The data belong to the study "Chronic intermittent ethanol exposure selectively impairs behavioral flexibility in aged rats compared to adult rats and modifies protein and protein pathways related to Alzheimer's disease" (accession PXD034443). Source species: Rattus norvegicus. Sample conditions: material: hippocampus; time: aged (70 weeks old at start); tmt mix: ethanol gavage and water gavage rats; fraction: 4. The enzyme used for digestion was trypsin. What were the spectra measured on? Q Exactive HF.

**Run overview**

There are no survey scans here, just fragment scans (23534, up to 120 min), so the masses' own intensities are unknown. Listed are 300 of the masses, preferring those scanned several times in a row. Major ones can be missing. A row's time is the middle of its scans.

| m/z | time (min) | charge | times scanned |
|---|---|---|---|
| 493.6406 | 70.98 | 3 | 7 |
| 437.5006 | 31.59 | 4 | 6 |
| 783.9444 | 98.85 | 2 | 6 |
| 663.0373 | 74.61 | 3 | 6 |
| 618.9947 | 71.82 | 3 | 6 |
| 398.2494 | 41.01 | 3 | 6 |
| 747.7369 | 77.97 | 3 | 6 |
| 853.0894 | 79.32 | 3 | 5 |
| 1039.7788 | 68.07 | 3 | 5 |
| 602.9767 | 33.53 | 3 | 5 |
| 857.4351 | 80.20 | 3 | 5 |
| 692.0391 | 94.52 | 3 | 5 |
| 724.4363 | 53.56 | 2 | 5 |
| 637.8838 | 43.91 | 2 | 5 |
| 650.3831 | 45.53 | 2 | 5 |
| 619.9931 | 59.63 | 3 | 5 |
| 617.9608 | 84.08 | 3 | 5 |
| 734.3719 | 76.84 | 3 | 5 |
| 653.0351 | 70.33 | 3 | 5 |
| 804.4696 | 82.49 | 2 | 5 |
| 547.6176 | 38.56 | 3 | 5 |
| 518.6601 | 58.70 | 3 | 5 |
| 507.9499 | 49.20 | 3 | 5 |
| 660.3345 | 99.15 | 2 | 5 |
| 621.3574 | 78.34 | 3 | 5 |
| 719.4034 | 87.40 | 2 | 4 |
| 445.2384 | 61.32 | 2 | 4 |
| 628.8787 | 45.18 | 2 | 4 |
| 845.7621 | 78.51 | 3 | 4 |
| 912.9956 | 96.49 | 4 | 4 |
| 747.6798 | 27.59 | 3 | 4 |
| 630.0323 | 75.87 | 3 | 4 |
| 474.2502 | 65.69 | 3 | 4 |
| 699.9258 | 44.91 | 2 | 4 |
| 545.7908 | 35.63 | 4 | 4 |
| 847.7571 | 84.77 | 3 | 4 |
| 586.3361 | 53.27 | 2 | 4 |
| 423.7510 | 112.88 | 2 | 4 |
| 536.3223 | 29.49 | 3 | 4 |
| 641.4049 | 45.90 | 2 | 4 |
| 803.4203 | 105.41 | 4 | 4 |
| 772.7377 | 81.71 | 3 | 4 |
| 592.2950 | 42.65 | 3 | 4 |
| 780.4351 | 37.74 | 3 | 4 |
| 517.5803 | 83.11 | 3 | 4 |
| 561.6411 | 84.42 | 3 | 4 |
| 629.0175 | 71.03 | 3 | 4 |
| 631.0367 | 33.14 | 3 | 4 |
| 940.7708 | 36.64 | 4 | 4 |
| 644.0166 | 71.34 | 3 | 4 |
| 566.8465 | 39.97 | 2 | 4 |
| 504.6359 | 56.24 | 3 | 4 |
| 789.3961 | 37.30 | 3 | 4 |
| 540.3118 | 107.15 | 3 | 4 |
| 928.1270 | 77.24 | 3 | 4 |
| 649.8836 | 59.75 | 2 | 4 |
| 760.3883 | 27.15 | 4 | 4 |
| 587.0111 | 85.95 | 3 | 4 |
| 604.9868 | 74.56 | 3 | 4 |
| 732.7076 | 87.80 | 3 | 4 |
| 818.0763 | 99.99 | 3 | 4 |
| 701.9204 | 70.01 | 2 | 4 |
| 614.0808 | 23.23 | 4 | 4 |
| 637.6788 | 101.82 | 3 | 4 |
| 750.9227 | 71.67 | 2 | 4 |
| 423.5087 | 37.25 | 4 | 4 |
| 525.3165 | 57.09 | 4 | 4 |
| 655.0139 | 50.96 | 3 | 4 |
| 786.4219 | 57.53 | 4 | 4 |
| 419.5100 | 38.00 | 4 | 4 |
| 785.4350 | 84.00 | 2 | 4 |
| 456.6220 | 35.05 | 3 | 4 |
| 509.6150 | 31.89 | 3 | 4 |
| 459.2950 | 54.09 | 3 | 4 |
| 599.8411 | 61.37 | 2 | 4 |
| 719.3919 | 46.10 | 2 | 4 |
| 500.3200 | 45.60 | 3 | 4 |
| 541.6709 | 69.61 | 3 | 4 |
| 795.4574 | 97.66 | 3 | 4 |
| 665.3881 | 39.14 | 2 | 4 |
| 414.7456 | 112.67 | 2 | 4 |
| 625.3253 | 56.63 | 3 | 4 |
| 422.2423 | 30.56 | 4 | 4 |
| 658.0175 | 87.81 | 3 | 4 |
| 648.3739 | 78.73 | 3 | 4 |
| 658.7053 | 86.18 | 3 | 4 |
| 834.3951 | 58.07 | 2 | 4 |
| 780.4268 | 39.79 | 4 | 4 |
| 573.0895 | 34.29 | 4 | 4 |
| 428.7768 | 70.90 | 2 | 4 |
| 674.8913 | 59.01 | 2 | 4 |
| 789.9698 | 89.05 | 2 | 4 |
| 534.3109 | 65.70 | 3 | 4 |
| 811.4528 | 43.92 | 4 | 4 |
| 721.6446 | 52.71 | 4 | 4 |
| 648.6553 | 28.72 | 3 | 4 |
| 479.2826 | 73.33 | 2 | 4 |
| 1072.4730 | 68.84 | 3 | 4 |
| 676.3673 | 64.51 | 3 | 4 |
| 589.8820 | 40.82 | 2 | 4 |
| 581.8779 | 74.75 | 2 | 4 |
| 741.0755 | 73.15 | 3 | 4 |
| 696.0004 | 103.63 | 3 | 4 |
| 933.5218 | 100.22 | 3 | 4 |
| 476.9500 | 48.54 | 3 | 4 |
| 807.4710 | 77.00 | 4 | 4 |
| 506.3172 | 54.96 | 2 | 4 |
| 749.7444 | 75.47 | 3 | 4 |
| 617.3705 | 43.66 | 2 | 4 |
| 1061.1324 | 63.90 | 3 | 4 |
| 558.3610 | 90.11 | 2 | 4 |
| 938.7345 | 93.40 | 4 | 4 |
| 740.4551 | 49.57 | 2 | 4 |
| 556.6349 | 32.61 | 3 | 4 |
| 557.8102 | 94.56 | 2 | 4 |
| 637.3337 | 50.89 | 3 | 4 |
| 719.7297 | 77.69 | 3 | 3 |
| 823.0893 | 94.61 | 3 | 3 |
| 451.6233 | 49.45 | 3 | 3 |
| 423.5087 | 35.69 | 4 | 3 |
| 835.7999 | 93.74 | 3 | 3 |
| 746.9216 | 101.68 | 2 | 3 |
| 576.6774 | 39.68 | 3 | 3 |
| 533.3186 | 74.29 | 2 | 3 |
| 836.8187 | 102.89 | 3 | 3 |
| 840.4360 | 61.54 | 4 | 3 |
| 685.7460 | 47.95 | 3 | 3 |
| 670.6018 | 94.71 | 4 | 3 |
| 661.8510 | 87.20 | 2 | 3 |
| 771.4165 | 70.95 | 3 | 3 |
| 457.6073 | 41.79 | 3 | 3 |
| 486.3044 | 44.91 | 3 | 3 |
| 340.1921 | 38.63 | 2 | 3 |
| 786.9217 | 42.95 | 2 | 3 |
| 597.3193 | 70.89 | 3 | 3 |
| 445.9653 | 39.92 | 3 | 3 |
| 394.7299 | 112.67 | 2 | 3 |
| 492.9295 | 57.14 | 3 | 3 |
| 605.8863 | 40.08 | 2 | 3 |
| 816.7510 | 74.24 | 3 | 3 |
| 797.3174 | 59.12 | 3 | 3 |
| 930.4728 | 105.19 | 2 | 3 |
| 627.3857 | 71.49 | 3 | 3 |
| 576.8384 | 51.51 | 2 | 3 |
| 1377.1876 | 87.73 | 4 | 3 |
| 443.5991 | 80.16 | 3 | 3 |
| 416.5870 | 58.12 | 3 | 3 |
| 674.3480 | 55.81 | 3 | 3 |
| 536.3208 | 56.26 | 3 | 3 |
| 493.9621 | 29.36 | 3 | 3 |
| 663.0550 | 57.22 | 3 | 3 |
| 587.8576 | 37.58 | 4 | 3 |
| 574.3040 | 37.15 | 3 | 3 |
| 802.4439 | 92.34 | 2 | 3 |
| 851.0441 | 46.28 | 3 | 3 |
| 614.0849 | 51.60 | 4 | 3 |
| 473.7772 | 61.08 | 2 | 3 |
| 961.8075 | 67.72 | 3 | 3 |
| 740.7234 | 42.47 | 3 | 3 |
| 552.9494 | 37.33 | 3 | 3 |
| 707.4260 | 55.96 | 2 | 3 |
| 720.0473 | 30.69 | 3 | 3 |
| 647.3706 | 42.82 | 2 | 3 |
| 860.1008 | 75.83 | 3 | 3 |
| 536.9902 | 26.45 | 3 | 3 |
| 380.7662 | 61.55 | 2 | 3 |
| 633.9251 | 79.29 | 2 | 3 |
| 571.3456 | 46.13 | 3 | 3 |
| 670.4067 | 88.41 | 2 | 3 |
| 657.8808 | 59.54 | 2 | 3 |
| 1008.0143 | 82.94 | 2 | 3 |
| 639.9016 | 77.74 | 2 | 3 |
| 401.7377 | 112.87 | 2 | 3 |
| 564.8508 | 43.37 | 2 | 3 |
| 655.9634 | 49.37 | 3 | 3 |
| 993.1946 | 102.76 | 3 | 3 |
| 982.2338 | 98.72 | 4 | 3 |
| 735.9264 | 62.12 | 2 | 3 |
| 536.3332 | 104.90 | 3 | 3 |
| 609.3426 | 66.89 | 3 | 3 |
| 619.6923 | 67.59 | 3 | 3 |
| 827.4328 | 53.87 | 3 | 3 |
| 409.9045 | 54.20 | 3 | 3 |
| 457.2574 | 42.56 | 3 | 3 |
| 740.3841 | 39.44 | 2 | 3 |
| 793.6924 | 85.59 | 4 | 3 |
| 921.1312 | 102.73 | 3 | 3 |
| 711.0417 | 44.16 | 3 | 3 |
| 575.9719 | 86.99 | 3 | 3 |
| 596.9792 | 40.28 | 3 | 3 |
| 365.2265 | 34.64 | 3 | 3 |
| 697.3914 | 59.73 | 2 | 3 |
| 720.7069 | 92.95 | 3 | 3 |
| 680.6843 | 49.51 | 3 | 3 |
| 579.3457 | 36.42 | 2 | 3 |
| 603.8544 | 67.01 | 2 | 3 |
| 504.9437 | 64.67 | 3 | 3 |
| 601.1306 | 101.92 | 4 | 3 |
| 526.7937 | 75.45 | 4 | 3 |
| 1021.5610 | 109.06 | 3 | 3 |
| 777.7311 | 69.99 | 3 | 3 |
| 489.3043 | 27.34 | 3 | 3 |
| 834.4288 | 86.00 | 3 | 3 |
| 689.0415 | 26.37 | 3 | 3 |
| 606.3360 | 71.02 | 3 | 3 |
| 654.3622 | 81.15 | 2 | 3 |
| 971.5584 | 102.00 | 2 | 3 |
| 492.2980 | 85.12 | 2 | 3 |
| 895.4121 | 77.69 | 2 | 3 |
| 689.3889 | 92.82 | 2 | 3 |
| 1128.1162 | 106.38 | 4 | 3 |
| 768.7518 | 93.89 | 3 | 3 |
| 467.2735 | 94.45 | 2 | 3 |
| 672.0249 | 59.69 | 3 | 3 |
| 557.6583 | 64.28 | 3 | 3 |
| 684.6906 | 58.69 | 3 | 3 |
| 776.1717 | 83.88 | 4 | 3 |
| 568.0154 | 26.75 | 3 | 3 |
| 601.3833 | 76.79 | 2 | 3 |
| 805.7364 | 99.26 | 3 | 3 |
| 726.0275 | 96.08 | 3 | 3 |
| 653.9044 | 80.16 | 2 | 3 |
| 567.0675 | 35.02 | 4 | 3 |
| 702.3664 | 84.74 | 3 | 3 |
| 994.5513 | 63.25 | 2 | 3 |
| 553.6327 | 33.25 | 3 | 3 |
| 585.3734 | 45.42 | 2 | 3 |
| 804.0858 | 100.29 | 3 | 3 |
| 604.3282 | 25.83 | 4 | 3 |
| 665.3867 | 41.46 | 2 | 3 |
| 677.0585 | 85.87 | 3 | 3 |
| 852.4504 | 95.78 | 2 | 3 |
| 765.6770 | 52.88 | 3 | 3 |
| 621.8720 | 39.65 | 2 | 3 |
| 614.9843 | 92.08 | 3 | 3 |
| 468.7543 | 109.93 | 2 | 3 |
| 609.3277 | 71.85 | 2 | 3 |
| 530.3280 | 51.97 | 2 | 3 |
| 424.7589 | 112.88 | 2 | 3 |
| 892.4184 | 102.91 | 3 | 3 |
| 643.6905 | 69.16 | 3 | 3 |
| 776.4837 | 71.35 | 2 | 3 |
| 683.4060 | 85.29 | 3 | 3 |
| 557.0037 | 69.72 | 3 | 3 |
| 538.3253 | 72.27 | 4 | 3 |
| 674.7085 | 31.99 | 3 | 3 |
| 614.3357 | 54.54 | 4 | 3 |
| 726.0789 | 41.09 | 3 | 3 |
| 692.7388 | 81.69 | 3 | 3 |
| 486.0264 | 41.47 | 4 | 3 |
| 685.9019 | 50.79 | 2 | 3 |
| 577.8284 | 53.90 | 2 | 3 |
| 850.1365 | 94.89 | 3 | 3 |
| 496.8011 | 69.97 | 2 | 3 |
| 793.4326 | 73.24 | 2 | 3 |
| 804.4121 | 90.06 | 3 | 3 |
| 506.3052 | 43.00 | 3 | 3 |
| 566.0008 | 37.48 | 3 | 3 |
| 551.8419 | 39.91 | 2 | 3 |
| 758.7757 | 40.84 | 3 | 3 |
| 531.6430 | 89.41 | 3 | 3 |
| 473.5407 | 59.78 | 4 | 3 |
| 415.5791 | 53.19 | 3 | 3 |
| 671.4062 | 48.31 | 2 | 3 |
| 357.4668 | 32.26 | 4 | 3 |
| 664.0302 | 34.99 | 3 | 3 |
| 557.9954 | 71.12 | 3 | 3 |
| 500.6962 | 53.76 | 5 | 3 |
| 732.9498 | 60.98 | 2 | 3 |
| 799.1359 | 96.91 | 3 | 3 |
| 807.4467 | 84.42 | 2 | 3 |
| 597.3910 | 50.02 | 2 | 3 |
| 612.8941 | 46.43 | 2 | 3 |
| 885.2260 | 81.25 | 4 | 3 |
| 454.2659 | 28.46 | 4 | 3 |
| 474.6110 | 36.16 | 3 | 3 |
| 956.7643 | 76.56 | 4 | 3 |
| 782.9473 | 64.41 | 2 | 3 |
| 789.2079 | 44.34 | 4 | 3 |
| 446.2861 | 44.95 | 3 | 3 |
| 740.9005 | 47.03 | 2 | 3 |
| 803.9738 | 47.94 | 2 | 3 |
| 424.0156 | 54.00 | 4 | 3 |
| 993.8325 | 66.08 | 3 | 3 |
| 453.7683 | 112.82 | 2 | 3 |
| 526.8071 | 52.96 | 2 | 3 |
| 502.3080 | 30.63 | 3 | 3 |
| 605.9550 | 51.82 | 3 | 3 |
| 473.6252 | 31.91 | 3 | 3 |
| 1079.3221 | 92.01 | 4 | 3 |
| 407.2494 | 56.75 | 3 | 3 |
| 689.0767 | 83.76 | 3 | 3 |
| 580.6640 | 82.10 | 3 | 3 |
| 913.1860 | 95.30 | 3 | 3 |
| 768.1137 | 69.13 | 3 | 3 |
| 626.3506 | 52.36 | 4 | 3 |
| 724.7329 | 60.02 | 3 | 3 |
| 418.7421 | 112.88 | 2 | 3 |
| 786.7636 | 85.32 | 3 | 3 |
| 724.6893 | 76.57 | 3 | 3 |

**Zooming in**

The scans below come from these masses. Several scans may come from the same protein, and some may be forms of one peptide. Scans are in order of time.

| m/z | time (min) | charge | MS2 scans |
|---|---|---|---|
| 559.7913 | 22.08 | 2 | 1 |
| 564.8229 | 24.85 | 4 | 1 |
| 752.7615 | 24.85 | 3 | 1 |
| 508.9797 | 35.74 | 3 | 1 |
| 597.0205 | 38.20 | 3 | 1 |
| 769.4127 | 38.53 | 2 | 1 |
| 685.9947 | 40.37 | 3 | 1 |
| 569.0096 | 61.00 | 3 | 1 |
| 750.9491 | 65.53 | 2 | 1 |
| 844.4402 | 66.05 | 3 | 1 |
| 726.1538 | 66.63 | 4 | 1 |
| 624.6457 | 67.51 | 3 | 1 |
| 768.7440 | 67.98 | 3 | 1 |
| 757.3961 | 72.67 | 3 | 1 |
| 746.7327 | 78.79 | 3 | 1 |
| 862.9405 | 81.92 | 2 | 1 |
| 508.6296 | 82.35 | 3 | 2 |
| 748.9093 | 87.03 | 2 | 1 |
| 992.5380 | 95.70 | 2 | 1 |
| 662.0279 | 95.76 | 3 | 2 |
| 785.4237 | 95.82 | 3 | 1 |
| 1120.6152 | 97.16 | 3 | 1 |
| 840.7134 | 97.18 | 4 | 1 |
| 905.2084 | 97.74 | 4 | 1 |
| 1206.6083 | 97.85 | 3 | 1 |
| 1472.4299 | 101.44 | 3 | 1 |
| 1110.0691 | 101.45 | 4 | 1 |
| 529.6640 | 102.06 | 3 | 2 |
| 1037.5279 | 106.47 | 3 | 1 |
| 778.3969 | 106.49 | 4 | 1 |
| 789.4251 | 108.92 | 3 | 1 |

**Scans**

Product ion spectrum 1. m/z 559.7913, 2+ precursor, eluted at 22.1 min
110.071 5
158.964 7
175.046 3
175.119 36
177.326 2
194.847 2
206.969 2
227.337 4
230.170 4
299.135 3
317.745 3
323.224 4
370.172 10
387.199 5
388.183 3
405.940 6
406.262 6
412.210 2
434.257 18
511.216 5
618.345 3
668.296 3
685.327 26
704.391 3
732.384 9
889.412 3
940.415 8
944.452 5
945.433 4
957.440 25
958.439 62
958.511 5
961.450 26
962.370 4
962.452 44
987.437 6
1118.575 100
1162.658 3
Best candidate: (tmtpro)-EPSNPDR, less likely
Ions assigned: 175.119 is y1+, 387.199 is y3+, 685.327 is y6+, 434.257 is b1+, 618.345 is b3+, 732.384 is b4+, 370.172 is y3-NH3+, 668.296 is y6-NH3+, 406.262 is a1+, 704.391 is a4+, 1118.575 is prec+, 299.135 is int PSN, 511.216 is int PSNPD

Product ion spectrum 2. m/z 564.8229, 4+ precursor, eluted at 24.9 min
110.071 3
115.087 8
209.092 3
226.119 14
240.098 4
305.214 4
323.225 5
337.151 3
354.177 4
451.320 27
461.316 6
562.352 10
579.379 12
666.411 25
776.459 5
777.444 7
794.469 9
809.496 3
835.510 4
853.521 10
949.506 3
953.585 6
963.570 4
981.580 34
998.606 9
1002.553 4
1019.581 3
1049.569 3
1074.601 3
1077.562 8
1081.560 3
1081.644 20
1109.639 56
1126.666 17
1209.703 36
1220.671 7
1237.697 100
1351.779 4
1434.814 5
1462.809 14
Best candidate: (tmtpro)-RPPPTQQQPQQSQK(tmtpro), almost certain
Ions assigned: 451.320 is y1+, 579.379 is y2+, 666.411 is y3+, 794.469 is y4+, 1019.581 is y6+, 461.316 is b1+, 853.521 is b5+, 981.580 is b6+, 1109.639 is b7+, 1237.697 is b8+, 1462.809 is b10+, 562.352 is y2-NH3+, 776.459 is y4-H2O+, 777.444 is y4-NH3+, 1002.553 is y6-NH3+, 835.510 is b5-H2O+, 963.570 is b6-H2O+, 1220.671 is b8-NH3+, 953.585 is a6+, 1081.644 is a7+, 1209.703 is a8+, 1434.814 is a10+, 226.119 is int QP, 354.177 is int QQP, 305.214 is whole tag

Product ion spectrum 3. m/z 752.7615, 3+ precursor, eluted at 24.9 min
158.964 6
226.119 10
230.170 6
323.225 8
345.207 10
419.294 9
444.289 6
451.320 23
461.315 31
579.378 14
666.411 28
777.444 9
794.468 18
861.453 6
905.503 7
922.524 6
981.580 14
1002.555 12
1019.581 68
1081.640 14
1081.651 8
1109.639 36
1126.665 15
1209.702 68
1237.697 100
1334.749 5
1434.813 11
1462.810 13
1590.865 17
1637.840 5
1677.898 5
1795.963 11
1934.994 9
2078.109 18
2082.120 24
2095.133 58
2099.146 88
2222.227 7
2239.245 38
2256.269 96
Same neutral mass as scan 2, in a different charge state and at about the same time. The peaks in common include that scan's b7+, b8+, b10+, y1+, y2+, y3+, y4+ and y6+.
Best candidate: (tmtpro)-RPPPTQQQPQQSQK(tmtpro), almost certain
Ions assigned: 451.320 is y1+, 579.378 is y2+, 666.411 is y3+, 794.468 is y4+, 922.524 is y5+, 1019.581 is y6+, 1795.963 is y13+, 461.315 is b1+, 981.580 is b6+, 1109.639 is b7+, 1237.697 is b8+, 1334.749 is b9+, 1462.810 is b10+, 1590.865 is b11+, 1677.898 is b12+, 777.444 is y4-NH3+, 905.503 is y5-NH3+, 1002.555 is y6-NH3+, 1081.640 is a7+, 1209.702 is a8+, 1434.813 is a10+, 2256.269 is prec+, 226.119 is int QP

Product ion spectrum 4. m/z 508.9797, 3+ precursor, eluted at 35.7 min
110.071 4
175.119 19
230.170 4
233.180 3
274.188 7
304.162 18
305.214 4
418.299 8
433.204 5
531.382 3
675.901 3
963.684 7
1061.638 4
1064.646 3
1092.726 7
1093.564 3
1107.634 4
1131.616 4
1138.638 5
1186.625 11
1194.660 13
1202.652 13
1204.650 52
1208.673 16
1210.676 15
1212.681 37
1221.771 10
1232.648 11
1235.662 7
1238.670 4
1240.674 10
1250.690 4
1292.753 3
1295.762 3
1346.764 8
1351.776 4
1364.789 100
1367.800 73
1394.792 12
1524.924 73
Best candidate: (tmtpro)-IIK(tmtpro)EEER, highly likely
Ions assigned: 175.119 is y1+, 304.162 is y2+, 433.204 is y3+, 1107.634 is y6+, 418.299 is b1+, 531.382 is b2+, 963.684 is b3+, 1092.726 is b4+, 1221.771 is b5+, 1524.924 is prec+, 305.214 is whole tag

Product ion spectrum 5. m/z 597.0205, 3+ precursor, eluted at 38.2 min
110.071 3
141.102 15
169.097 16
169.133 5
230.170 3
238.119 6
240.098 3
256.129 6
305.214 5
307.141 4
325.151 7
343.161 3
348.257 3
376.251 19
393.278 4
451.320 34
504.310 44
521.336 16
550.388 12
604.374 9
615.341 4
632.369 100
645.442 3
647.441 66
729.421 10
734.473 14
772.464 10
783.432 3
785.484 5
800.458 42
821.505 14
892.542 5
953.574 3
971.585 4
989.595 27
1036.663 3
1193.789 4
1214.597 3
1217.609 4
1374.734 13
Best candidate: (tmtpro)-AQQPAPASSPVK(tmtpro), almost certain
Ions assigned: 451.320 is y1+, 550.388 is y2+, 647.441 is y3+, 734.473 is y4+, 821.505 is y5+, 892.542 is y6+, 989.595 is y7+, 376.251 is b1+, 504.310 is b2+, 632.369 is b3+, 729.421 is b4+, 800.458 is b5+, 971.585 is y7-H2O+, 615.341 is b3-NH3+, 783.432 is b5-NH3+, 348.257 is a1+, 604.374 is a3+, 772.464 is a5+, 141.102 is int PA-CO, 169.097 is int PA, 238.119 is int PAS-H2O, 256.129 is int PAS, 343.161 is int PASS, 305.214 is whole tag

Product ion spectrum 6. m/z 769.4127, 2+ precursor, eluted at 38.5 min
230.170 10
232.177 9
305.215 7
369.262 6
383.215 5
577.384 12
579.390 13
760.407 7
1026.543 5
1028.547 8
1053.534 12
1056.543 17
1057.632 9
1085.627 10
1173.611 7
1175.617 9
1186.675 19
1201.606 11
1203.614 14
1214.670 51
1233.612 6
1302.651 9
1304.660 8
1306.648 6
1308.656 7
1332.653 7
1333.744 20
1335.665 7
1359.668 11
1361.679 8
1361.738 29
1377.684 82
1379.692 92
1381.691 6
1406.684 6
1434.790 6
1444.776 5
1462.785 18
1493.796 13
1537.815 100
Best candidate: (tmtpro)-K(tmtpro)TSC(cam)EFTG, highly likely
Ions assigned: 1085.627 is b4+, 1214.670 is b5+, 1361.738 is b6+, 1462.785 is b7+, 1444.776 is b7-H2O+, 1057.632 is a4+, 1186.675 is a5+, 1333.744 is a6+, 1434.790 is a7+, 760.407 is prec-H2O++, 1537.815 is prec+, 305.215 is whole tag

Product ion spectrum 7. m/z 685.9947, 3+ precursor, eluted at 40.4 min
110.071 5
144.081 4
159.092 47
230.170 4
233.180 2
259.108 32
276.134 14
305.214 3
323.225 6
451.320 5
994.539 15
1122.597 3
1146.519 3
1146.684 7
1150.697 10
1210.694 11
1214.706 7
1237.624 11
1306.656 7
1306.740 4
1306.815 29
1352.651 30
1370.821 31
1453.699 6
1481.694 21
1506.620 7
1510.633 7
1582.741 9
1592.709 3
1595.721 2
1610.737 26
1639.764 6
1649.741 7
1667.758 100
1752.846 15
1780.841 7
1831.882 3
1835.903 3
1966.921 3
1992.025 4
Best candidate: (tmtpro)-HRPSPDQDDEEGIWA, almost certain
Ions assigned: 276.134 is y2+, 994.539 is b6+, 1122.597 is b7+, 1237.624 is b8+, 1352.651 is b9+, 1481.694 is b10+, 1610.737 is b11+, 1667.758 is b12+, 1780.841 is b13+, 1966.921 is b14+, 1649.741 is b12-H2O+, 1453.699 is a10+, 1582.741 is a11+, 1639.764 is a12+, 1752.846 is a13+, 110.071 is H immonium, 159.092 is W immonium, 305.214 is whole tag

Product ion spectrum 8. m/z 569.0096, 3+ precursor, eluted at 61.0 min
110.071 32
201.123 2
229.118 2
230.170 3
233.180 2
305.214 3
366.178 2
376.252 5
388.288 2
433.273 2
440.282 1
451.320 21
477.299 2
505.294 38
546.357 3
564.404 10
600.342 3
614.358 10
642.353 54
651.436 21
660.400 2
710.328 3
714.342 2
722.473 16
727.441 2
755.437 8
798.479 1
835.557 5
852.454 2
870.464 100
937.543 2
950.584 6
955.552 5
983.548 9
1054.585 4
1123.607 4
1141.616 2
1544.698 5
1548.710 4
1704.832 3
Best candidate: (tmtpro)-AEHLDLASLK(tmtpro), almost certain
Ions assigned: 451.320 is y1+, 564.404 is y2+, 651.436 is y3+, 722.473 is y4+, 835.557 is y5+, 950.584 is y6+, 376.252 is b1+, 505.294 is b2+, 642.353 is b3+, 755.437 is b4+, 870.464 is b5+, 983.548 is b6+, 1054.585 is b7+, 1141.616 is b8+, 852.454 is b5-H2O+, 1123.607 is b8-H2O+, 477.299 is a2+, 614.358 is a3+, 727.441 is a4+, 955.552 is a6+, 201.123 is int SL, 229.118 is int LD, 366.178 is int HLD, 110.071 is H immonium, 305.214 is whole tag

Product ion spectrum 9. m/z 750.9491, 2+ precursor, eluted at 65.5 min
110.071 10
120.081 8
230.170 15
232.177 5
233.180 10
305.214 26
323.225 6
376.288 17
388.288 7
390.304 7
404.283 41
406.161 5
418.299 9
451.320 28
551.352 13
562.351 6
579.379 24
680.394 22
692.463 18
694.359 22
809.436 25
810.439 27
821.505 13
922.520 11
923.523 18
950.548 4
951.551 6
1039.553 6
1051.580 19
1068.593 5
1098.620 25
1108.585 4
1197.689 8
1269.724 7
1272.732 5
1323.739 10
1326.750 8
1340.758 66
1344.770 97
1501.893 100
Best candidate: (tmtpro)-VFEEIQK(tmtpro), almost certain
Ions assigned: 451.320 is y1+, 579.379 is y2+, 692.463 is y3+, 821.505 is y4+, 950.548 is y5+, 404.283 is b1+, 551.352 is b2+, 680.394 is b3+, 809.436 is b4+, 922.520 is b5+, 562.351 is y2-NH3+, 376.288 is a1+, 406.161 is int FEE, 120.081 is F immonium, 305.214 is whole tag

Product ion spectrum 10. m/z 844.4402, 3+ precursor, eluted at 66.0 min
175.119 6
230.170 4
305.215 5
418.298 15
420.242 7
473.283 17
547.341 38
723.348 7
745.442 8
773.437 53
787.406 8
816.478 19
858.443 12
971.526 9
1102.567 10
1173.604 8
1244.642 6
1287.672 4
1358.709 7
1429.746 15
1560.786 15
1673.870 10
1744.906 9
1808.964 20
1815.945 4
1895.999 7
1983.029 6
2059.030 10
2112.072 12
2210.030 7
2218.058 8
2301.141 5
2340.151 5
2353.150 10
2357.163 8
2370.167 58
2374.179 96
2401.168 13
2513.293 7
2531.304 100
Best candidate: none found

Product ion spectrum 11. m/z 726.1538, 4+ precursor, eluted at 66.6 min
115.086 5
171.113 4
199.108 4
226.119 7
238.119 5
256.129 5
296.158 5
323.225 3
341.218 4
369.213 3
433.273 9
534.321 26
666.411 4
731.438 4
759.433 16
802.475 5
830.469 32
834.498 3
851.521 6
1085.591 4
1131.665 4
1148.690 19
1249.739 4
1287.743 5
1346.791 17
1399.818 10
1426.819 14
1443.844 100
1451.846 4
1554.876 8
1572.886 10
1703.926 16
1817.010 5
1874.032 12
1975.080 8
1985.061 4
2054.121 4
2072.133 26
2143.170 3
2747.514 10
Best candidate: (tmtpro)-QTPQAPTGLMEPPTPVTPVVQRPR, almost certain
Ions assigned: 851.521 is y7+, 1148.690 is y10+, 1249.739 is y11+, 1346.791 is y12+, 1443.844 is y13+, 1572.886 is y14+, 1703.926 is y15+, 1817.010 is y16+, 1874.032 is y17+, 1975.080 is y18+, 2072.133 is y19+, 2143.170 is y20+, 433.273 is b1+, 534.321 is b2+, 759.433 is b4+, 830.469 is b5+, 1085.591 is b8+, 834.498 is y7-NH3+, 1131.665 is y10-NH3+, 1426.819 is y13-NH3+, 1554.876 is y14-H2O+, 2054.121 is y19-H2O+, 731.438 is a4+, 802.475 is a5+, 171.113 is int GL, 199.108 is int TP, 226.119 is int PQ, 238.119 is int PTG-H2O, 256.129 is int PTG, 296.158 is int PPT, 369.213 is int PTGL

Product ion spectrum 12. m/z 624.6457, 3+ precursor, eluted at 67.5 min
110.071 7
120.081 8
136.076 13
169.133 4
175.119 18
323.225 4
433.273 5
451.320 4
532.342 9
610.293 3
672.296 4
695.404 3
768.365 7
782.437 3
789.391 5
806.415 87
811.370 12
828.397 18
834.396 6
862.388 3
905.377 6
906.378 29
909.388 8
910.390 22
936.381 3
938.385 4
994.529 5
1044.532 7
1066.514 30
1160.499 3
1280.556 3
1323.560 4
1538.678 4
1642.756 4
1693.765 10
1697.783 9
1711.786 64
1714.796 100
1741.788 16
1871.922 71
Best candidate: (tmtpro)-GAVYSFDPVGSYQR with a sodium ion in place of a proton (+21.982 Da); the site is not settled, highly likely
Ions assigned: 175.119 is y1+, 610.293 is y5+, 806.415 is y7+, 433.273 is b2+, 532.342 is b3+, 695.404 is b4+, 782.437 is b5+, 1066.514 is b7+, 789.391 is y7-NH3+, 1160.499 is y10-NH3+, 1323.560 is y11-NH3+, 1871.922 is prec+, 120.081 is F immonium, 136.076 is Y immonium

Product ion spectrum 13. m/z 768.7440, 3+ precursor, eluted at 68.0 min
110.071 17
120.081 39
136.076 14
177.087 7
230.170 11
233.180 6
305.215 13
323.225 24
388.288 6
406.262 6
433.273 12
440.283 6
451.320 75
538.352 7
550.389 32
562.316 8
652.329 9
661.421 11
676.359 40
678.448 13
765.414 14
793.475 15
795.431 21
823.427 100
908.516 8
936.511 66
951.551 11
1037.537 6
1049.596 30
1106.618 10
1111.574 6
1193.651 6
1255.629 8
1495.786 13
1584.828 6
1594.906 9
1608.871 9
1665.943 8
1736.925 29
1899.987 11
Best candidate: (tmtpro)-QENFILGSC(cam)GTDQVK(tmtpro), almost certain
Ions assigned: 451.320 is y1+, 550.389 is y2+, 678.448 is y3+, 793.475 is y4+, 951.551 is y6+, 1111.574 is y7+, 1255.629 is y9+, 433.273 is b1+, 562.316 is b2+, 676.359 is b3+, 823.427 is b4+, 936.511 is b5+, 1049.596 is b6+, 1106.618 is b7+, 1193.651 is b8+, 661.421 is y3-NH3+, 795.431 is a4+, 908.516 is a5+, 120.081 is F immonium, 305.215 is whole tag

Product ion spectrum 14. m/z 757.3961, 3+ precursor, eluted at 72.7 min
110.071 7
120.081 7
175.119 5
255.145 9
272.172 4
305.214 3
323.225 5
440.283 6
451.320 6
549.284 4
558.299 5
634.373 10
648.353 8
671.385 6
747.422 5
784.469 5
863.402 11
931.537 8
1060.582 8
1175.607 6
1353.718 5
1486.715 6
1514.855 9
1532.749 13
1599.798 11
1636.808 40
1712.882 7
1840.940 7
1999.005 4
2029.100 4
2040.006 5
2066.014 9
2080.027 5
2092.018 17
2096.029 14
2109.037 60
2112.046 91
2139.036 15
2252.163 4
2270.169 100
Best candidate: (tmtpro)-TLDSW(diox)RDEFLIQASPR, highly likely
Ions assigned: 175.119 is y1+, 272.172 is y2+, 558.299 is y5+, 671.385 is y6+, 784.469 is y7+, 931.537 is y8+, 1060.582 is y9+, 1175.607 is y10+, 1636.808 is y13+, 634.373 is b3+, 1486.715 is b9+, 1599.798 is b10+, 1712.882 is b11+, 1840.940 is b12+, 1999.005 is b14+, 255.145 is y2-NH3+, 1532.749 is y12-NH3+, 2270.169 is prec+, 120.081 is F immonium, 305.214 is whole tag

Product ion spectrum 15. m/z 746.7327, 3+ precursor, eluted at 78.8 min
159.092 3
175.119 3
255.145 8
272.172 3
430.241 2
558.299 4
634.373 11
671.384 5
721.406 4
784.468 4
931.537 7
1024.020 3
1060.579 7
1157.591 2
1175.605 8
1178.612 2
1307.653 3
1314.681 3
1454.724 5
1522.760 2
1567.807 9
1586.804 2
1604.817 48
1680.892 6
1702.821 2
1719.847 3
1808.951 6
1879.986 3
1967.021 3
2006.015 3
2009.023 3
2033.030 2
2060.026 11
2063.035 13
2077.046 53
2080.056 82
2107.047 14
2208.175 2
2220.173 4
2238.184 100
Relative to scan 14, the neutral mass is about 31.99 Da lighter. Recurring here: that scan's y1+, y2+, y5+, y6+, y7+, y8+, y9+ and y10+. Moved by the same mass: scan 14's b9+ to 1454.724, b10+ to 1567.807, b11+ to 1680.892, b12+ to 1808.951, b14+ to 1967.021.
Best candidate: (tmtpro)-TLDSWRDEFLIQASPR, almost certain
Ions assigned: 175.119 is y1+, 272.172 is y2+, 430.241 is y4+, 558.299 is y5+, 671.384 is y6+, 784.468 is y7+, 931.537 is y8+, 1060.579 is y9+, 1175.605 is y10+, 1604.817 is y13+, 1719.847 is y14+, 634.373 is b3+, 721.406 is b4+, 1178.612 is b7+, 1307.653 is b8+, 1454.724 is b9+, 1567.807 is b10+, 1680.892 is b11+, 1808.951 is b12+, 1879.986 is b13+, 1967.021 is b14+, 255.145 is y2-NH3+, 1157.591 is y10-H2O+, 1314.681 is y11-NH3+, 1586.804 is y13-H2O+, 1702.821 is y14-NH3+, 1024.020 is b15-NH3++, 2238.184 is prec+, 159.092 is W immonium

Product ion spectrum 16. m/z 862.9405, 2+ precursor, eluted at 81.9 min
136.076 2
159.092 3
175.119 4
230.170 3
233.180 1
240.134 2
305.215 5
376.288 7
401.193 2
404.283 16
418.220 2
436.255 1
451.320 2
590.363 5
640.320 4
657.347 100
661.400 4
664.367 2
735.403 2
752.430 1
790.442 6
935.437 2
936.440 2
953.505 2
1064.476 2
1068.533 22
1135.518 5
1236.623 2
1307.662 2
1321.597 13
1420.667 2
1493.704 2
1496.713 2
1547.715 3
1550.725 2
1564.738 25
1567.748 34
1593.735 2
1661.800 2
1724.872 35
Best candidate: (tmtpro)-VWAEYDPAAWGR, almost certain
Ions assigned: 175.119 is y1+, 418.220 is y3+, 657.347 is y6+, 935.437 is y8+, 1064.476 is y9+, 1135.518 is y10+, 1321.597 is y11+, 404.283 is b1+, 590.363 is b2+, 661.400 is b3+, 790.442 is b4+, 953.505 is b5+, 1068.533 is b6+, 1236.623 is b8+, 1307.662 is b9+, 401.193 is y3-NH3+, 640.320 is y6-NH3+, 376.288 is a1+, 1724.872 is prec+, 240.134 is int PAA, 136.076 is Y immonium, 159.092 is W immonium, 305.215 is whole tag

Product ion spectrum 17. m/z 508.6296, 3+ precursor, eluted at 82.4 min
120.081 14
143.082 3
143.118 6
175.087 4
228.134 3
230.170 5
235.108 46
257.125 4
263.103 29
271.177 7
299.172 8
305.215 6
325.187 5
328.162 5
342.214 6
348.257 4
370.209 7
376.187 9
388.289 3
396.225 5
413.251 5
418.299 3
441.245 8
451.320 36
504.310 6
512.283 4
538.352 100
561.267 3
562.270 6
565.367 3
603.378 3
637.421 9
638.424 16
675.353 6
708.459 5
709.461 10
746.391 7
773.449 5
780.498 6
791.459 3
Best candidate: not identified

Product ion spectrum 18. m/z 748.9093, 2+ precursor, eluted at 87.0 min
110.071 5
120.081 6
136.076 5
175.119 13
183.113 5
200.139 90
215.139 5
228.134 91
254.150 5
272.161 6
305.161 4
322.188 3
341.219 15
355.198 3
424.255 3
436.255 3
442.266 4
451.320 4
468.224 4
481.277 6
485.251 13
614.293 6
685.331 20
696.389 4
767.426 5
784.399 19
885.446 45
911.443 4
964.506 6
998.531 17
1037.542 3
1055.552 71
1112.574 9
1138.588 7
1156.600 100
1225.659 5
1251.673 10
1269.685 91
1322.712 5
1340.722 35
Best candidate: (tmtpro)-DIRGETLNPR with a sodium ion in place of a proton (+21.982 Da) (unlocalised), less likely or (tmtpro)-HGM(ox)DK(tmtpro)ER, less likely
Ions assigned (first sequence): 175.119 is y1+, 964.506 is y8+, 998.531 is b6+, 1225.659 is b8+, 1322.712 is b9+

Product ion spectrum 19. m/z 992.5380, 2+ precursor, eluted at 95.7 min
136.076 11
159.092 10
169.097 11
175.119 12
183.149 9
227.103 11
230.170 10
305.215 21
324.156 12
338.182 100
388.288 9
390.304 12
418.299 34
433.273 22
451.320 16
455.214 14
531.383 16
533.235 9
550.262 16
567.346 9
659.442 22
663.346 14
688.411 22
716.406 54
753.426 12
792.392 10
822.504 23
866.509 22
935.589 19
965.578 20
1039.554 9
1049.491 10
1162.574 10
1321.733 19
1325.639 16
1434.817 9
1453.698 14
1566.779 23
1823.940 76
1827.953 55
Best candidate: (tmtpro)-LLQYIQEEIPDYR, almost certain
Ions assigned: 175.119 is y1+, 338.182 is y2+, 550.262 is y4+, 663.346 is y5+, 792.392 is y6+, 1049.491 is y8+, 1162.574 is y9+, 1325.639 is y10+, 1453.698 is y11+, 1566.779 is y12+, 418.299 is b1+, 531.383 is b2+, 659.442 is b3+, 822.504 is b4+, 935.589 is b5+, 1321.733 is b8+, 1434.817 is b9+, 533.235 is y4-NH3+, 390.304 is a1+, 455.214 is int EIPD, 136.076 is Y immonium, 305.215 is whole tag

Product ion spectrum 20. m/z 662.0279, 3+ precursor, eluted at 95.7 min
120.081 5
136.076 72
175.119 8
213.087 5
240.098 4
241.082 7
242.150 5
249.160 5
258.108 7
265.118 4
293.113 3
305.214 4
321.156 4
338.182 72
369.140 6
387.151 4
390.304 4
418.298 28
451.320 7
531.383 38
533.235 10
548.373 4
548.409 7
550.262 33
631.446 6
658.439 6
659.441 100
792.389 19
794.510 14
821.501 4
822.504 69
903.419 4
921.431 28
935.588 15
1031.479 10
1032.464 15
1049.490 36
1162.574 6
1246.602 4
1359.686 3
The same neutral mass as scan 19, at another charge and at about the same time. Recurring here: that scan's b4+, b5+, y1+, y2+, y4+, y6+, y8+ and y9+.
Best candidate: (tmtpro)-LLQYIQEEIPDYR, almost certain
Ions assigned: 175.119 is y1+, 338.182 is y2+, 550.262 is y4+, 792.389 is y6+, 921.431 is y7+, 1049.490 is y8+, 1162.574 is y9+, 418.298 is b1+, 531.383 is b2+, 659.441 is b3+, 822.504 is b4+, 935.588 is b5+, 321.156 is y2-NH3+, 533.235 is y4-NH3+, 903.419 is y7-H2O+, 1031.479 is y8-H2O+, 1032.464 is y8-NH3+, 390.304 is a1+, 631.446 is a3+, 794.510 is a4+, 213.087 is int PD, 240.098 is int QE-H2O, 242.150 is int LQ, 258.108 is int QE, 369.140 is int QEE-H2O, 387.151 is int QEE, 136.076 is Y immonium, 305.214 is whole tag

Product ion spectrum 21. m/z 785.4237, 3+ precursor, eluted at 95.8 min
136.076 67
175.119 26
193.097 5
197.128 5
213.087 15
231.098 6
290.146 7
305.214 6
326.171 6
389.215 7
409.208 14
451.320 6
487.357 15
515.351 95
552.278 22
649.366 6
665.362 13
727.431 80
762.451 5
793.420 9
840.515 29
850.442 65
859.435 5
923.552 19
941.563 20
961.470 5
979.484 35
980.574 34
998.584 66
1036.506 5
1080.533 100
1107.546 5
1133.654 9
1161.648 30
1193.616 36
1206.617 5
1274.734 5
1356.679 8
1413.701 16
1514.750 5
Best candidate: (tmtpro)-PIPDLTGYITEGQIYVDR, almost certain
Ions assigned: 175.119 is y1+, 290.146 is y2+, 389.215 is y3+, 552.278 is y4+, 665.362 is y5+, 793.420 is y6+, 850.442 is y7+, 979.484 is y8+, 1080.533 is y9+, 1193.616 is y10+, 1356.679 is y11+, 1413.701 is y12+, 1514.750 is y13+, 515.351 is b2+, 727.431 is b4+, 840.515 is b5+, 941.563 is b6+, 998.584 is b7+, 1161.648 is b8+, 1274.734 is b9+, 961.470 is y8-H2O+, 923.552 is b6-H2O+, 980.574 is b7-H2O+, 487.357 is a2+, 1133.654 is a8+, 213.087 is int PD, 231.098 is int TE, 326.171 is int IPD, 136.076 is Y immonium, 305.214 is whole tag

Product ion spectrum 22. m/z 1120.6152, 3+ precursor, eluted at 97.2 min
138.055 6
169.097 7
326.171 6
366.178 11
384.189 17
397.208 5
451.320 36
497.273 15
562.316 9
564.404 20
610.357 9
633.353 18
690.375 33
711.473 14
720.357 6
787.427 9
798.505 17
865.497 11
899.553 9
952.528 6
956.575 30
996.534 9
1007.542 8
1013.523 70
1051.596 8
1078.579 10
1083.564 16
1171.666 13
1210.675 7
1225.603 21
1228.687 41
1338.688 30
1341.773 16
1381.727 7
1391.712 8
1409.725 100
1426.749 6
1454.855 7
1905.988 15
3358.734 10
Best candidate: (tmtpro)-QEAGPPEPDLAPASQLLLGSQGTSFLK(tmtpro), almost certain
Ions assigned: 451.320 is y1+, 564.404 is y2+, 711.473 is y3+, 798.505 is y4+, 899.553 is y5+, 956.575 is y6+, 1171.666 is y8+, 1228.687 is y9+, 1341.773 is y10+, 1454.855 is y11+, 562.316 is b2+, 633.353 is b3+, 690.375 is b4+, 787.427 is b5+, 1013.523 is b7+, 1225.603 is b9+, 1338.688 is b10+, 1409.725 is b11+, 1905.988 is b16+, 1210.675 is y9-H2O+, 1391.712 is b11-H2O+, 1381.727 is a11+, 169.097 is int AP, 326.171 is int PDL, 384.189 is int PASQ, 397.208 is int PDLA, 497.273 is int PASQL, 610.357 is int PASQLL

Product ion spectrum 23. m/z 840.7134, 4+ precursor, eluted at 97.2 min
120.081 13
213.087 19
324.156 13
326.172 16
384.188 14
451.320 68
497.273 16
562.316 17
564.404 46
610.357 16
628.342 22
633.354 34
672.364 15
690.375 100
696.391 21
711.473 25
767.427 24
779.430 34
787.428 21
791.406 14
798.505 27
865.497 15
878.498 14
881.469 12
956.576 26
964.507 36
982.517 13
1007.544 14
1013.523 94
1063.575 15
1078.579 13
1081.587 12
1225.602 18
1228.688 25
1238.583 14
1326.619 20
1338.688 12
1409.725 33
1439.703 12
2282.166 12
Same neutral mass as scan 22, in a different charge state and at about the same time. Shared peaks include that scan's b10+, b11+, y1+, y2+, y3+, y4+, y6+ and y9+.
Best candidate: (tmtpro)-QEAGPPEPDLAPASQLLLGSQGTSFLK(tmtpro), almost certain
Ions assigned: 451.320 is y1+, 564.404 is y2+, 711.473 is y3+, 798.505 is y4+, 956.576 is y6+, 1228.688 is y9+, 562.316 is b2+, 633.354 is b3+, 690.375 is b4+, 787.428 is b5+, 1013.523 is b7+, 1225.602 is b9+, 1338.688 is b10+, 1409.725 is b11+, 672.364 is b4-H2O+, 213.087 is int PD, 324.156 is int PPE, 326.172 is int PDL, 384.188 is int PASQ, 497.273 is int PASQL, 610.357 is int PASQLL, 120.081 is F immonium
Further peaks fit a co-eluting peptide: (tmtpro)-DLYANTVLSGGTTMYPGIADR [z=3] - 628.342 is y6+, 696.391 is b3+, 767.427 is b4+, 791.406 is y7+, 881.469 is b5+, 982.517 is b6+, 1081.587 is b7+, 1238.583 is y12+

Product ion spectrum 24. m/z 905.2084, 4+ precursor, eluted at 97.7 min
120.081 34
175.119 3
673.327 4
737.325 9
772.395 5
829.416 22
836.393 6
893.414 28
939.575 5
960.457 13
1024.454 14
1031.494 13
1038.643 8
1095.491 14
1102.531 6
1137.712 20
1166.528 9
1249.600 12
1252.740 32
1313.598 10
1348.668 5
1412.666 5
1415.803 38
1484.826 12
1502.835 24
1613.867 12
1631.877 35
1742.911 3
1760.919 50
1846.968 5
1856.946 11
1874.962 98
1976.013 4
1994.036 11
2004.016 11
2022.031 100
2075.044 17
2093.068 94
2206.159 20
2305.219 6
Best candidate: (tmtpro)-SK(tmtpro)DVVDYSEENFAIVFAAMGVNM(ox)ETAR, almost certain
Ions assigned: 175.119 is y1+, 737.325 is y6+, 836.393 is y7+, 893.414 is y8+, 1024.454 is y9+, 1095.491 is y10+, 1166.528 is y11+, 1313.598 is y12+, 1412.666 is y13+, 939.575 is b3+, 1038.643 is b4+, 1137.712 is b5+, 1252.740 is b6+, 1415.803 is b7+, 1502.835 is b8+, 1631.877 is b9+, 1760.919 is b10+, 1874.962 is b11+, 2022.031 is b12+, 2093.068 is b13+, 2206.159 is b14+, 2305.219 is b15+, 673.327 is y6-CH4SO+, 772.395 is y7-CH4SO+, 829.416 is y8-CH4SO+, 960.457 is y9-CH4SO+, 1031.494 is y10-CH4SO+, 1102.531 is y11-CH4SO+, 1249.600 is y12-CH4SO+, 1348.668 is y13-CH4SO+, 1484.826 is b8-H2O+, 1613.867 is b9-H2O+, 1742.911 is b10-H2O+, 1856.946 is b11-H2O+, 2004.016 is b12-H2O+, 2075.044 is b13-H2O+, 1846.968 is a11+, 1994.036 is a12+, 120.081 is F immonium

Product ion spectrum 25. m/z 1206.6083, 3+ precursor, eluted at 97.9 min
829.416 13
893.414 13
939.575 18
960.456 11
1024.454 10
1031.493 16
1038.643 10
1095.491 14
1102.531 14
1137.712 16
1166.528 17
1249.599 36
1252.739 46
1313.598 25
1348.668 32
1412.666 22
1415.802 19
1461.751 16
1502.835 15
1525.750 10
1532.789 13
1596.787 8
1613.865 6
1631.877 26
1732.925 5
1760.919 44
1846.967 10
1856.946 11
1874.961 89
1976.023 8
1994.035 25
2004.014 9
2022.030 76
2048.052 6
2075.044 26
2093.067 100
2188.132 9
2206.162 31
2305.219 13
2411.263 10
Same neutral mass as scan 24, at another charge and at about the same time. Shared peaks include scan 24's b14+, b15+, y8+, y9+, y10+, y11+, y12+ and y13+.
Best candidate: (tmtpro)-SK(tmtpro)DVVDYSEENFAIVFAAMGVNM(ox)ETAR, almost certain
Ions assigned: 893.414 is y8+, 1024.454 is y9+, 1095.491 is y10+, 1166.528 is y11+, 1313.598 is y12+, 1412.666 is y13+, 1525.750 is y14+, 1596.787 is y15+, 939.575 is b3+, 1038.643 is b4+, 1137.712 is b5+, 1252.739 is b6+, 1415.802 is b7+, 1502.835 is b8+, 1631.877 is b9+, 1760.919 is b10+, 1874.961 is b11+, 2022.030 is b12+, 2093.067 is b13+, 2206.162 is b14+, 2305.219 is b15+, 829.416 is y8-CH4SO+, 960.456 is y9-CH4SO+, 1031.493 is y10-CH4SO+, 1102.531 is y11-CH4SO+, 1249.599 is y12-CH4SO+, 1348.668 is y13-CH4SO+, 1461.751 is y14-CH4SO+, 1532.789 is y15-CH4SO+, 1613.865 is b9-H2O+, 1856.946 is b11-H2O+, 2004.014 is b12-H2O+, 2075.044 is b13-H2O+, 2188.132 is b14-H2O+, 1732.925 is a10+, 1846.967 is a11+, 1994.035 is a12+

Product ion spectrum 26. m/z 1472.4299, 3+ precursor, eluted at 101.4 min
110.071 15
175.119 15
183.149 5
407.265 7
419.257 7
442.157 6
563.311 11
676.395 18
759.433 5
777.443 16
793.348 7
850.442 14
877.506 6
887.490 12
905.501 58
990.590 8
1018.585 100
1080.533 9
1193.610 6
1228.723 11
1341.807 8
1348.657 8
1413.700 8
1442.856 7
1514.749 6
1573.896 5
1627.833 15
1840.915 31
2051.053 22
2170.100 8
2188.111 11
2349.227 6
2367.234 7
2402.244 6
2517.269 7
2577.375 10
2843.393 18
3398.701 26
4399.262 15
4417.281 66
Against scan 21, this peptide measures about 2061.02 Da heavier. Shared peaks include scan 21's y1+, y7+, y9+, y10+, y12+ and y13+.
Best candidate: (tmtpro)-NGSITQIPILTMPNDDITHPIPDLTGYITEGQIYVDR, highly likely
Ions assigned: 175.119 is y1+, 850.442 is y7+, 1080.533 is y9+, 1193.610 is y10+, 1413.700 is y12+, 1514.749 is y13+, 1627.833 is y14+, 419.257 is b1+, 563.311 is b3+, 676.395 is b4+, 777.443 is b5+, 905.501 is b6+, 1018.585 is b7+, 1228.723 is b9+, 1341.807 is b10+, 1442.856 is b11+, 1573.896 is b12+, 2170.100 is y19-NH3+, 759.433 is b5-H2O+, 887.490 is b6-H2O+, 2349.227 is b19-NH3+, 877.506 is a6+, 990.590 is a7+, 442.157 is int PNDD, 110.071 is H immonium

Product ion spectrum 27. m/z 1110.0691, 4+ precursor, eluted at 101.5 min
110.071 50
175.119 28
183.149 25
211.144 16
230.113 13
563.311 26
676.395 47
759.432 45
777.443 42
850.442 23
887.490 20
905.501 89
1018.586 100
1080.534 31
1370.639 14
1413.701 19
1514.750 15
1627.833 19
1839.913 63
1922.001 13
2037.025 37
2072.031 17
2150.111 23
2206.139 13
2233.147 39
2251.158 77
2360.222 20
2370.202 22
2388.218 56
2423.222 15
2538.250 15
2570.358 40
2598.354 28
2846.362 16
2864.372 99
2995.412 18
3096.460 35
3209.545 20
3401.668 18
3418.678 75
Relative to scan 26, the neutral mass is about 21.98 Da heavier. The peaks in common include that scan's b6+, b7+, y1+, y7+, y9+, y12+, y13+ and y14+.
Best candidate: (tmtpro)-NGSITQIPILTMPNDDITHPIPDLTGYITEGQIYVDR with a sodium ion in place of a proton (+21.982 Da) (unlocalised), highly likely
Ions assigned: 175.119 is y1+, 850.442 is y7+, 1080.534 is y9+, 1413.701 is y12+, 1514.750 is y13+, 1627.833 is y14+, 1839.913 is y16+, 2538.250 is y22+, 2864.372 is y25+, 2995.412 is y26+, 3096.460 is y27+, 3209.545 is y28+, 563.311 is b3+, 676.395 is b4+, 777.443 is b5+, 905.501 is b6+, 1018.586 is b7+, 2037.025 is b16+, 2150.111 is b17+, 2251.158 is b18+, 2388.218 is b19+, 2598.354 is b21+, 2846.362 is y25-H2O+, 3401.668 is y30-H2O+, 759.432 is b5-H2O+, 887.490 is b6-H2O+, 2233.147 is b18-H2O+, 2370.202 is b19-H2O+, 2360.222 is a19+, 2570.358 is a21+, 183.149 is int IP-CO, 211.144 is int IP, 230.113 is int TQ, 110.071 is H immonium

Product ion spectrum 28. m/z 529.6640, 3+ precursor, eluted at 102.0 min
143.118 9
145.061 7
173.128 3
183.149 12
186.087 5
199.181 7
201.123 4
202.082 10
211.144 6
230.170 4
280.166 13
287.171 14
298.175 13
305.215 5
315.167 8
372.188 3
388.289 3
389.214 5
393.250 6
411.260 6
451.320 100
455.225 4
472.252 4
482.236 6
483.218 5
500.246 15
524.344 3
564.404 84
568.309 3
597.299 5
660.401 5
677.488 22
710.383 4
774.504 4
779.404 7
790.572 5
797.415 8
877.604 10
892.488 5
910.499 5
Best candidate: (tmtpro)-YQSNIIIK(tmtpro), highly likely or (tmtpro)-YQNSIIIK(tmtpro), less likely
Ions assigned (first sequence): 451.320 is y1+, 564.404 is y2+, 677.488 is y3+, 790.572 is y4+, 797.415 is b4+, 910.499 is b5+, 779.404 is b4-H2O+, 892.488 is b5-H2O+, 202.082 is int SN, 315.167 is int SNI, 305.215 is whole tag

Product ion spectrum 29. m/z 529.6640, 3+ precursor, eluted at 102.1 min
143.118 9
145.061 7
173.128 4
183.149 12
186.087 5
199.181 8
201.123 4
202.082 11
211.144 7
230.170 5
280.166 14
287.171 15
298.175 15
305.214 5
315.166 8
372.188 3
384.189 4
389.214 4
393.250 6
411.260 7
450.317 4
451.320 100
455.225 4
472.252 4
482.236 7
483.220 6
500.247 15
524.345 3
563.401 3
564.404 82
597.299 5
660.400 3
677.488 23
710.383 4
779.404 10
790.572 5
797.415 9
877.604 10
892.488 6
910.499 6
The same precursor as scan 28 and at about the same time. Recurring here: scan 28's b4+, b5+, y1+, y2+, y3+ and y4+.
Best candidate: (tmtpro)-YQSNIIIK(tmtpro), highly likely or (tmtpro)-YQNSIIIK(tmtpro), less likely
Ions assigned (first sequence): 451.320 is y1+, 564.404 is y2+, 677.488 is y3+, 790.572 is y4+, 797.415 is b4+, 910.499 is b5+, 779.404 is b4-H2O+, 892.488 is b5-H2O+, 202.082 is int SN, 315.166 is int SNI, 305.214 is whole tag

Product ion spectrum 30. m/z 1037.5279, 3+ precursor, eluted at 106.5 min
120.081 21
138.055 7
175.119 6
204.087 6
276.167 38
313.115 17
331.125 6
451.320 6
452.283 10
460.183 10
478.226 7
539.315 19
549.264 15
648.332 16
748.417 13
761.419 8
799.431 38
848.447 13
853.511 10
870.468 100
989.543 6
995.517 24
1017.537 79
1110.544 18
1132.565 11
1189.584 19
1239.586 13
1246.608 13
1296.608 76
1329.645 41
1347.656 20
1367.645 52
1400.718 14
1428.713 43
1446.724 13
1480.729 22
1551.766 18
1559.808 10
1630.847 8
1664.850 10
Best candidate: (tmtpro)-FSPYAFN(deam)GGTVLAIAGEDFSIVASDTR, almost certain
Ions assigned: 175.119 is y1+, 276.167 is y2+, 478.226 is y4+, 549.264 is y5+, 648.332 is y6+, 761.419 is y7+, 848.447 is y8+, 995.517 is y9+, 1110.544 is y10+, 1239.586 is y11+, 1296.608 is y12+, 1367.645 is y13+, 1480.729 is y14+, 1551.766 is y15+, 1664.850 is y16+, 452.283 is b1+, 539.315 is b2+, 799.431 is b4+, 870.468 is b5+, 1017.537 is b6+, 1132.565 is b7+, 1189.584 is b8+, 1246.608 is b9+, 1347.656 is b10+, 1446.724 is b11+, 1559.808 is b12+, 1630.847 is b13+, 1329.645 is b10-H2O+, 1428.713 is b11-H2O+, 989.543 is a6+, 331.125 is int N(deam)GGT, 120.081 is F immonium

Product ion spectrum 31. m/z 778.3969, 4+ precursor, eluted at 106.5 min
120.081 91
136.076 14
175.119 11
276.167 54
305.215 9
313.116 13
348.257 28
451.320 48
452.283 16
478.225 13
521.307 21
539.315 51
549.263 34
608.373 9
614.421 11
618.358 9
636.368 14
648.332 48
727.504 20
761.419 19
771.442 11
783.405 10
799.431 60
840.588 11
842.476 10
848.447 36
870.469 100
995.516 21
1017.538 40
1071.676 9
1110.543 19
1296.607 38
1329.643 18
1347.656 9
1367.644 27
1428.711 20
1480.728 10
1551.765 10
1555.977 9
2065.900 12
Same neutral mass as scan 30, in a different charge state and at about the same time. Recurring here: scan 30's y7+, y8+, y9+, y10+, y12+, y13+, y14+ and y15+.
Best candidate: (tmtpro)-FSPYAFN(deam)GGTVLAIAGEDFSIVASDTR, highly likely
Ions assigned: 175.119 is y1+, 276.167 is y2+, 478.225 is y4+, 549.263 is y5+, 648.332 is y6+, 761.419 is y7+, 848.447 is y8+, 995.516 is y9+, 1110.543 is y10+, 1296.607 is y12+, 1367.644 is y13+, 1480.728 is y14+, 1551.765 is y15+, 452.283 is b1+, 539.315 is b2+, 636.368 is b3+, 799.431 is b4+, 870.469 is b5+, 1017.538 is b6+, 1347.656 is b10+, 521.307 is b2-H2O+, 618.358 is b3-H2O+, 1329.643 is b10-H2O+, 1428.711 is b11-H2O+, 608.373 is a3+, 842.476 is a5+, 120.081 is F immonium, 136.076 is Y immonium, 305.215 is whole tag

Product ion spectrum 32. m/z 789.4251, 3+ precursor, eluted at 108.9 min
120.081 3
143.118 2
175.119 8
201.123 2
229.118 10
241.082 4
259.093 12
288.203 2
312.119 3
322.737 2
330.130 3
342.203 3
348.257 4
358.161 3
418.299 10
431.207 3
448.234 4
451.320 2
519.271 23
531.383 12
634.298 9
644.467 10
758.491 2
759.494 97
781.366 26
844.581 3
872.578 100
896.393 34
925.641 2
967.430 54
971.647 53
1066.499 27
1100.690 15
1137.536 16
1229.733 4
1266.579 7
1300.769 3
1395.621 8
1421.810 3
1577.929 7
Best candidate: (tmtpro)-ILLDLVEEAVADFDAC(cam)IR, almost certain
Ions assigned: 175.119 is y1+, 288.203 is y2+, 448.234 is y3+, 519.271 is y4+, 634.298 is y5+, 781.366 is y6+, 896.393 is y7+, 967.430 is y8+, 1066.499 is y9+, 1137.536 is y10+, 1266.579 is y11+, 1395.621 is y12+, 418.299 is b1+, 531.383 is b2+, 644.467 is b3+, 759.494 is b4+, 872.578 is b5+, 971.647 is b6+, 1100.690 is b7+, 1229.733 is b8+, 1300.769 is b9+, 431.207 is y3-NH3+, 844.581 is a5+, 201.123 is int LD-CO, 229.118 is int LD, 241.082 is int EE-H2O, 259.093 is int EE, 312.119 is int EEA-H2O, 330.130 is int EEA, 342.203 is int LLD, 358.161 is int VEE, 120.081 is F immonium

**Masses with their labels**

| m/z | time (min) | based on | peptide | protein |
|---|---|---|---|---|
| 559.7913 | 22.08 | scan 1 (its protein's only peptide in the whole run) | (tmtpro)-EPSNPDR (only a guess) | Eif4b, if the peptide is right (rests on one peptide) |
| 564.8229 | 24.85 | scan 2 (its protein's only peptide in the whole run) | (tmtpro)-RPPPTQQQPQQSQK(tmtpro) | Cxxc1 (rests on one peptide) |
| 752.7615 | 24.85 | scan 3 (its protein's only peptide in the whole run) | (tmtpro)-RPPPTQQQPQQSQK(tmtpro) | Cxxc1 (rests on one peptide) |
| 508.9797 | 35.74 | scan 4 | (tmtpro)-IIK(tmtpro)EEER | Retinol dehydrogenase 13 (A0A8I6AG15) |
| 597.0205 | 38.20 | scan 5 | (tmtpro)-AQQPAPASSPVK(tmtpro) | Mrtfa |
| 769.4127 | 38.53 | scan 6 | (tmtpro)-K(tmtpro)TSC(cam)EFTG | Atp6v1b2 |
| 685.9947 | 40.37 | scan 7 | (tmtpro)-HRPSPDQDDEEGIWA | Erc2 |
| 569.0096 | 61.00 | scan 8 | (tmtpro)-AEHLDLASLK(tmtpro) | Retinol dehydrogenase 13 (A0A8I6AG15) |
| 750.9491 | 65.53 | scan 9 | (tmtpro)-VFEEIQK(tmtpro) | Nrdc |
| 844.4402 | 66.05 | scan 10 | unassigned | - |
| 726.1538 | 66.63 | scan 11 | (tmtpro)-QTPQAPTGLMEPPTPVTPVVQRPR | Syn3 |
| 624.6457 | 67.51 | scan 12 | (tmtpro)-GAVYSFDPVGSYQR, carrying a sodium ion in place of a proton (+21.982 Da) at an undetermined site | Psmb1 |
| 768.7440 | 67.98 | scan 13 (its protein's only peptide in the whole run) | (tmtpro)-QENFILGSC(cam)GTDQVK(tmtpro) | Rogdi (rests on one peptide) |
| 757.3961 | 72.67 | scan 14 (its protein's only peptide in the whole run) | (tmtpro)-TLDSW(diox)RDEFLIQASPR | Rab7a (rests on one peptide) |
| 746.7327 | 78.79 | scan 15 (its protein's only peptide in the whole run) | (tmtpro)-TLDSWRDEFLIQASPR | Rab7a (rests on one peptide) |
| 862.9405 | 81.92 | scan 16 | (tmtpro)-VWAEYDPAAWGR | a variant or close relative of Cacna1a |
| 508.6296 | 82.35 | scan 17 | unassigned | - |
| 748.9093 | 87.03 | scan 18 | (tmtpro)-DIRGETLNPR with a sodium ion in place of a proton (+21.982 Da); the site is not settled (only a guess) | Retinol dehydrogenase 13 (A0A8I6AG15), if the peptide is right |
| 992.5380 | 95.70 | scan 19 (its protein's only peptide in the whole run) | (tmtpro)-LLQYIQEEIPDYR | Prpsap2 (rests on one peptide) |
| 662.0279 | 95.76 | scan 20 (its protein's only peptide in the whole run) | (tmtpro)-LLQYIQEEIPDYR | Prpsap2 (rests on one peptide) |
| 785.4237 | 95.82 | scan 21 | (tmtpro)-PIPDLTGYITEGQIYVDR | Atp6v1b2 |
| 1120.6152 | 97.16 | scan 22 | (tmtpro)-QEAGPPEPDLAPASQLLLGSQGTSFLK(tmtpro) | Mrtfa |
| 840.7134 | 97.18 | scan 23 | (tmtpro)-QEAGPPEPDLAPASQLLLGSQGTSFLK(tmtpro) | Mrtfa |
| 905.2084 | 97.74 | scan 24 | (tmtpro)-SK(tmtpro)DVVDYSEENFAIVFAAMGVNM(ox)ETAR | Atp6v1b2 |
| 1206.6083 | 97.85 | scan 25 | (tmtpro)-SK(tmtpro)DVVDYSEENFAIVFAAMGVNM(ox)ETAR | Atp6v1b2 |
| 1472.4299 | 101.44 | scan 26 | (tmtpro)-NGSITQIPILTMPNDDITHPIPDLTGYITEGQIYVDR | Atp6v1b2 |
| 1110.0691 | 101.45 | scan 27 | (tmtpro)-NGSITQIPILTMPNDDITHPIPDLTGYITEGQIYVDR + a sodium ion in place of a proton (+21.982 Da) (site open) | Atp6v1b2 |
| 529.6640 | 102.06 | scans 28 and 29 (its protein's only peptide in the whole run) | (tmtpro)-YQSNIIIK(tmtpro) | Olfm3 (rests on one peptide) |
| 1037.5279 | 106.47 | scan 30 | (tmtpro)-FSPYAFN(deam)GGTVLAIAGEDFSIVASDTR | Psmb1 |
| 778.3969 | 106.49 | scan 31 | (tmtpro)-FSPYAFN(deam)GGTVLAIAGEDFSIVASDTR | Psmb1 |
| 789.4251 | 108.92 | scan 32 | (tmtpro)-ILLDLVEEAVADFDAC(cam)IR | Tomm70 |

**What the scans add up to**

- Scans 4 and 8: 2 peptides of Retinol dehydrogenase 13 (ENSRNOG00000062480, A0A8I6AG15). These scans cover residues 93-102 and 111-117 of its 484 residues. Scan 18 may belong here too.
- Scans 5, 22 and 23: 2 peptides of Myocardin related transcription factor A (Mrtfa, A0A0G2JXC5). These scans cover residues 673-684 and 733-759 of its 1038 residues.
- Scans 6, 21, 24, 25, 26 and 27: 4 peptides of V-type proton ATPase subunit B, brain isoform (Atp6v1b2, P62815). These scans cover residues 109-116, 216-242 and 345-381 of its 511 residues.
- Scans 12, 30 and 31: 2 peptides of Proteasome subunit beta type-1 (Psmb1, P18421). These scans cover residues 29-55 and 146-159 of its 240 residues.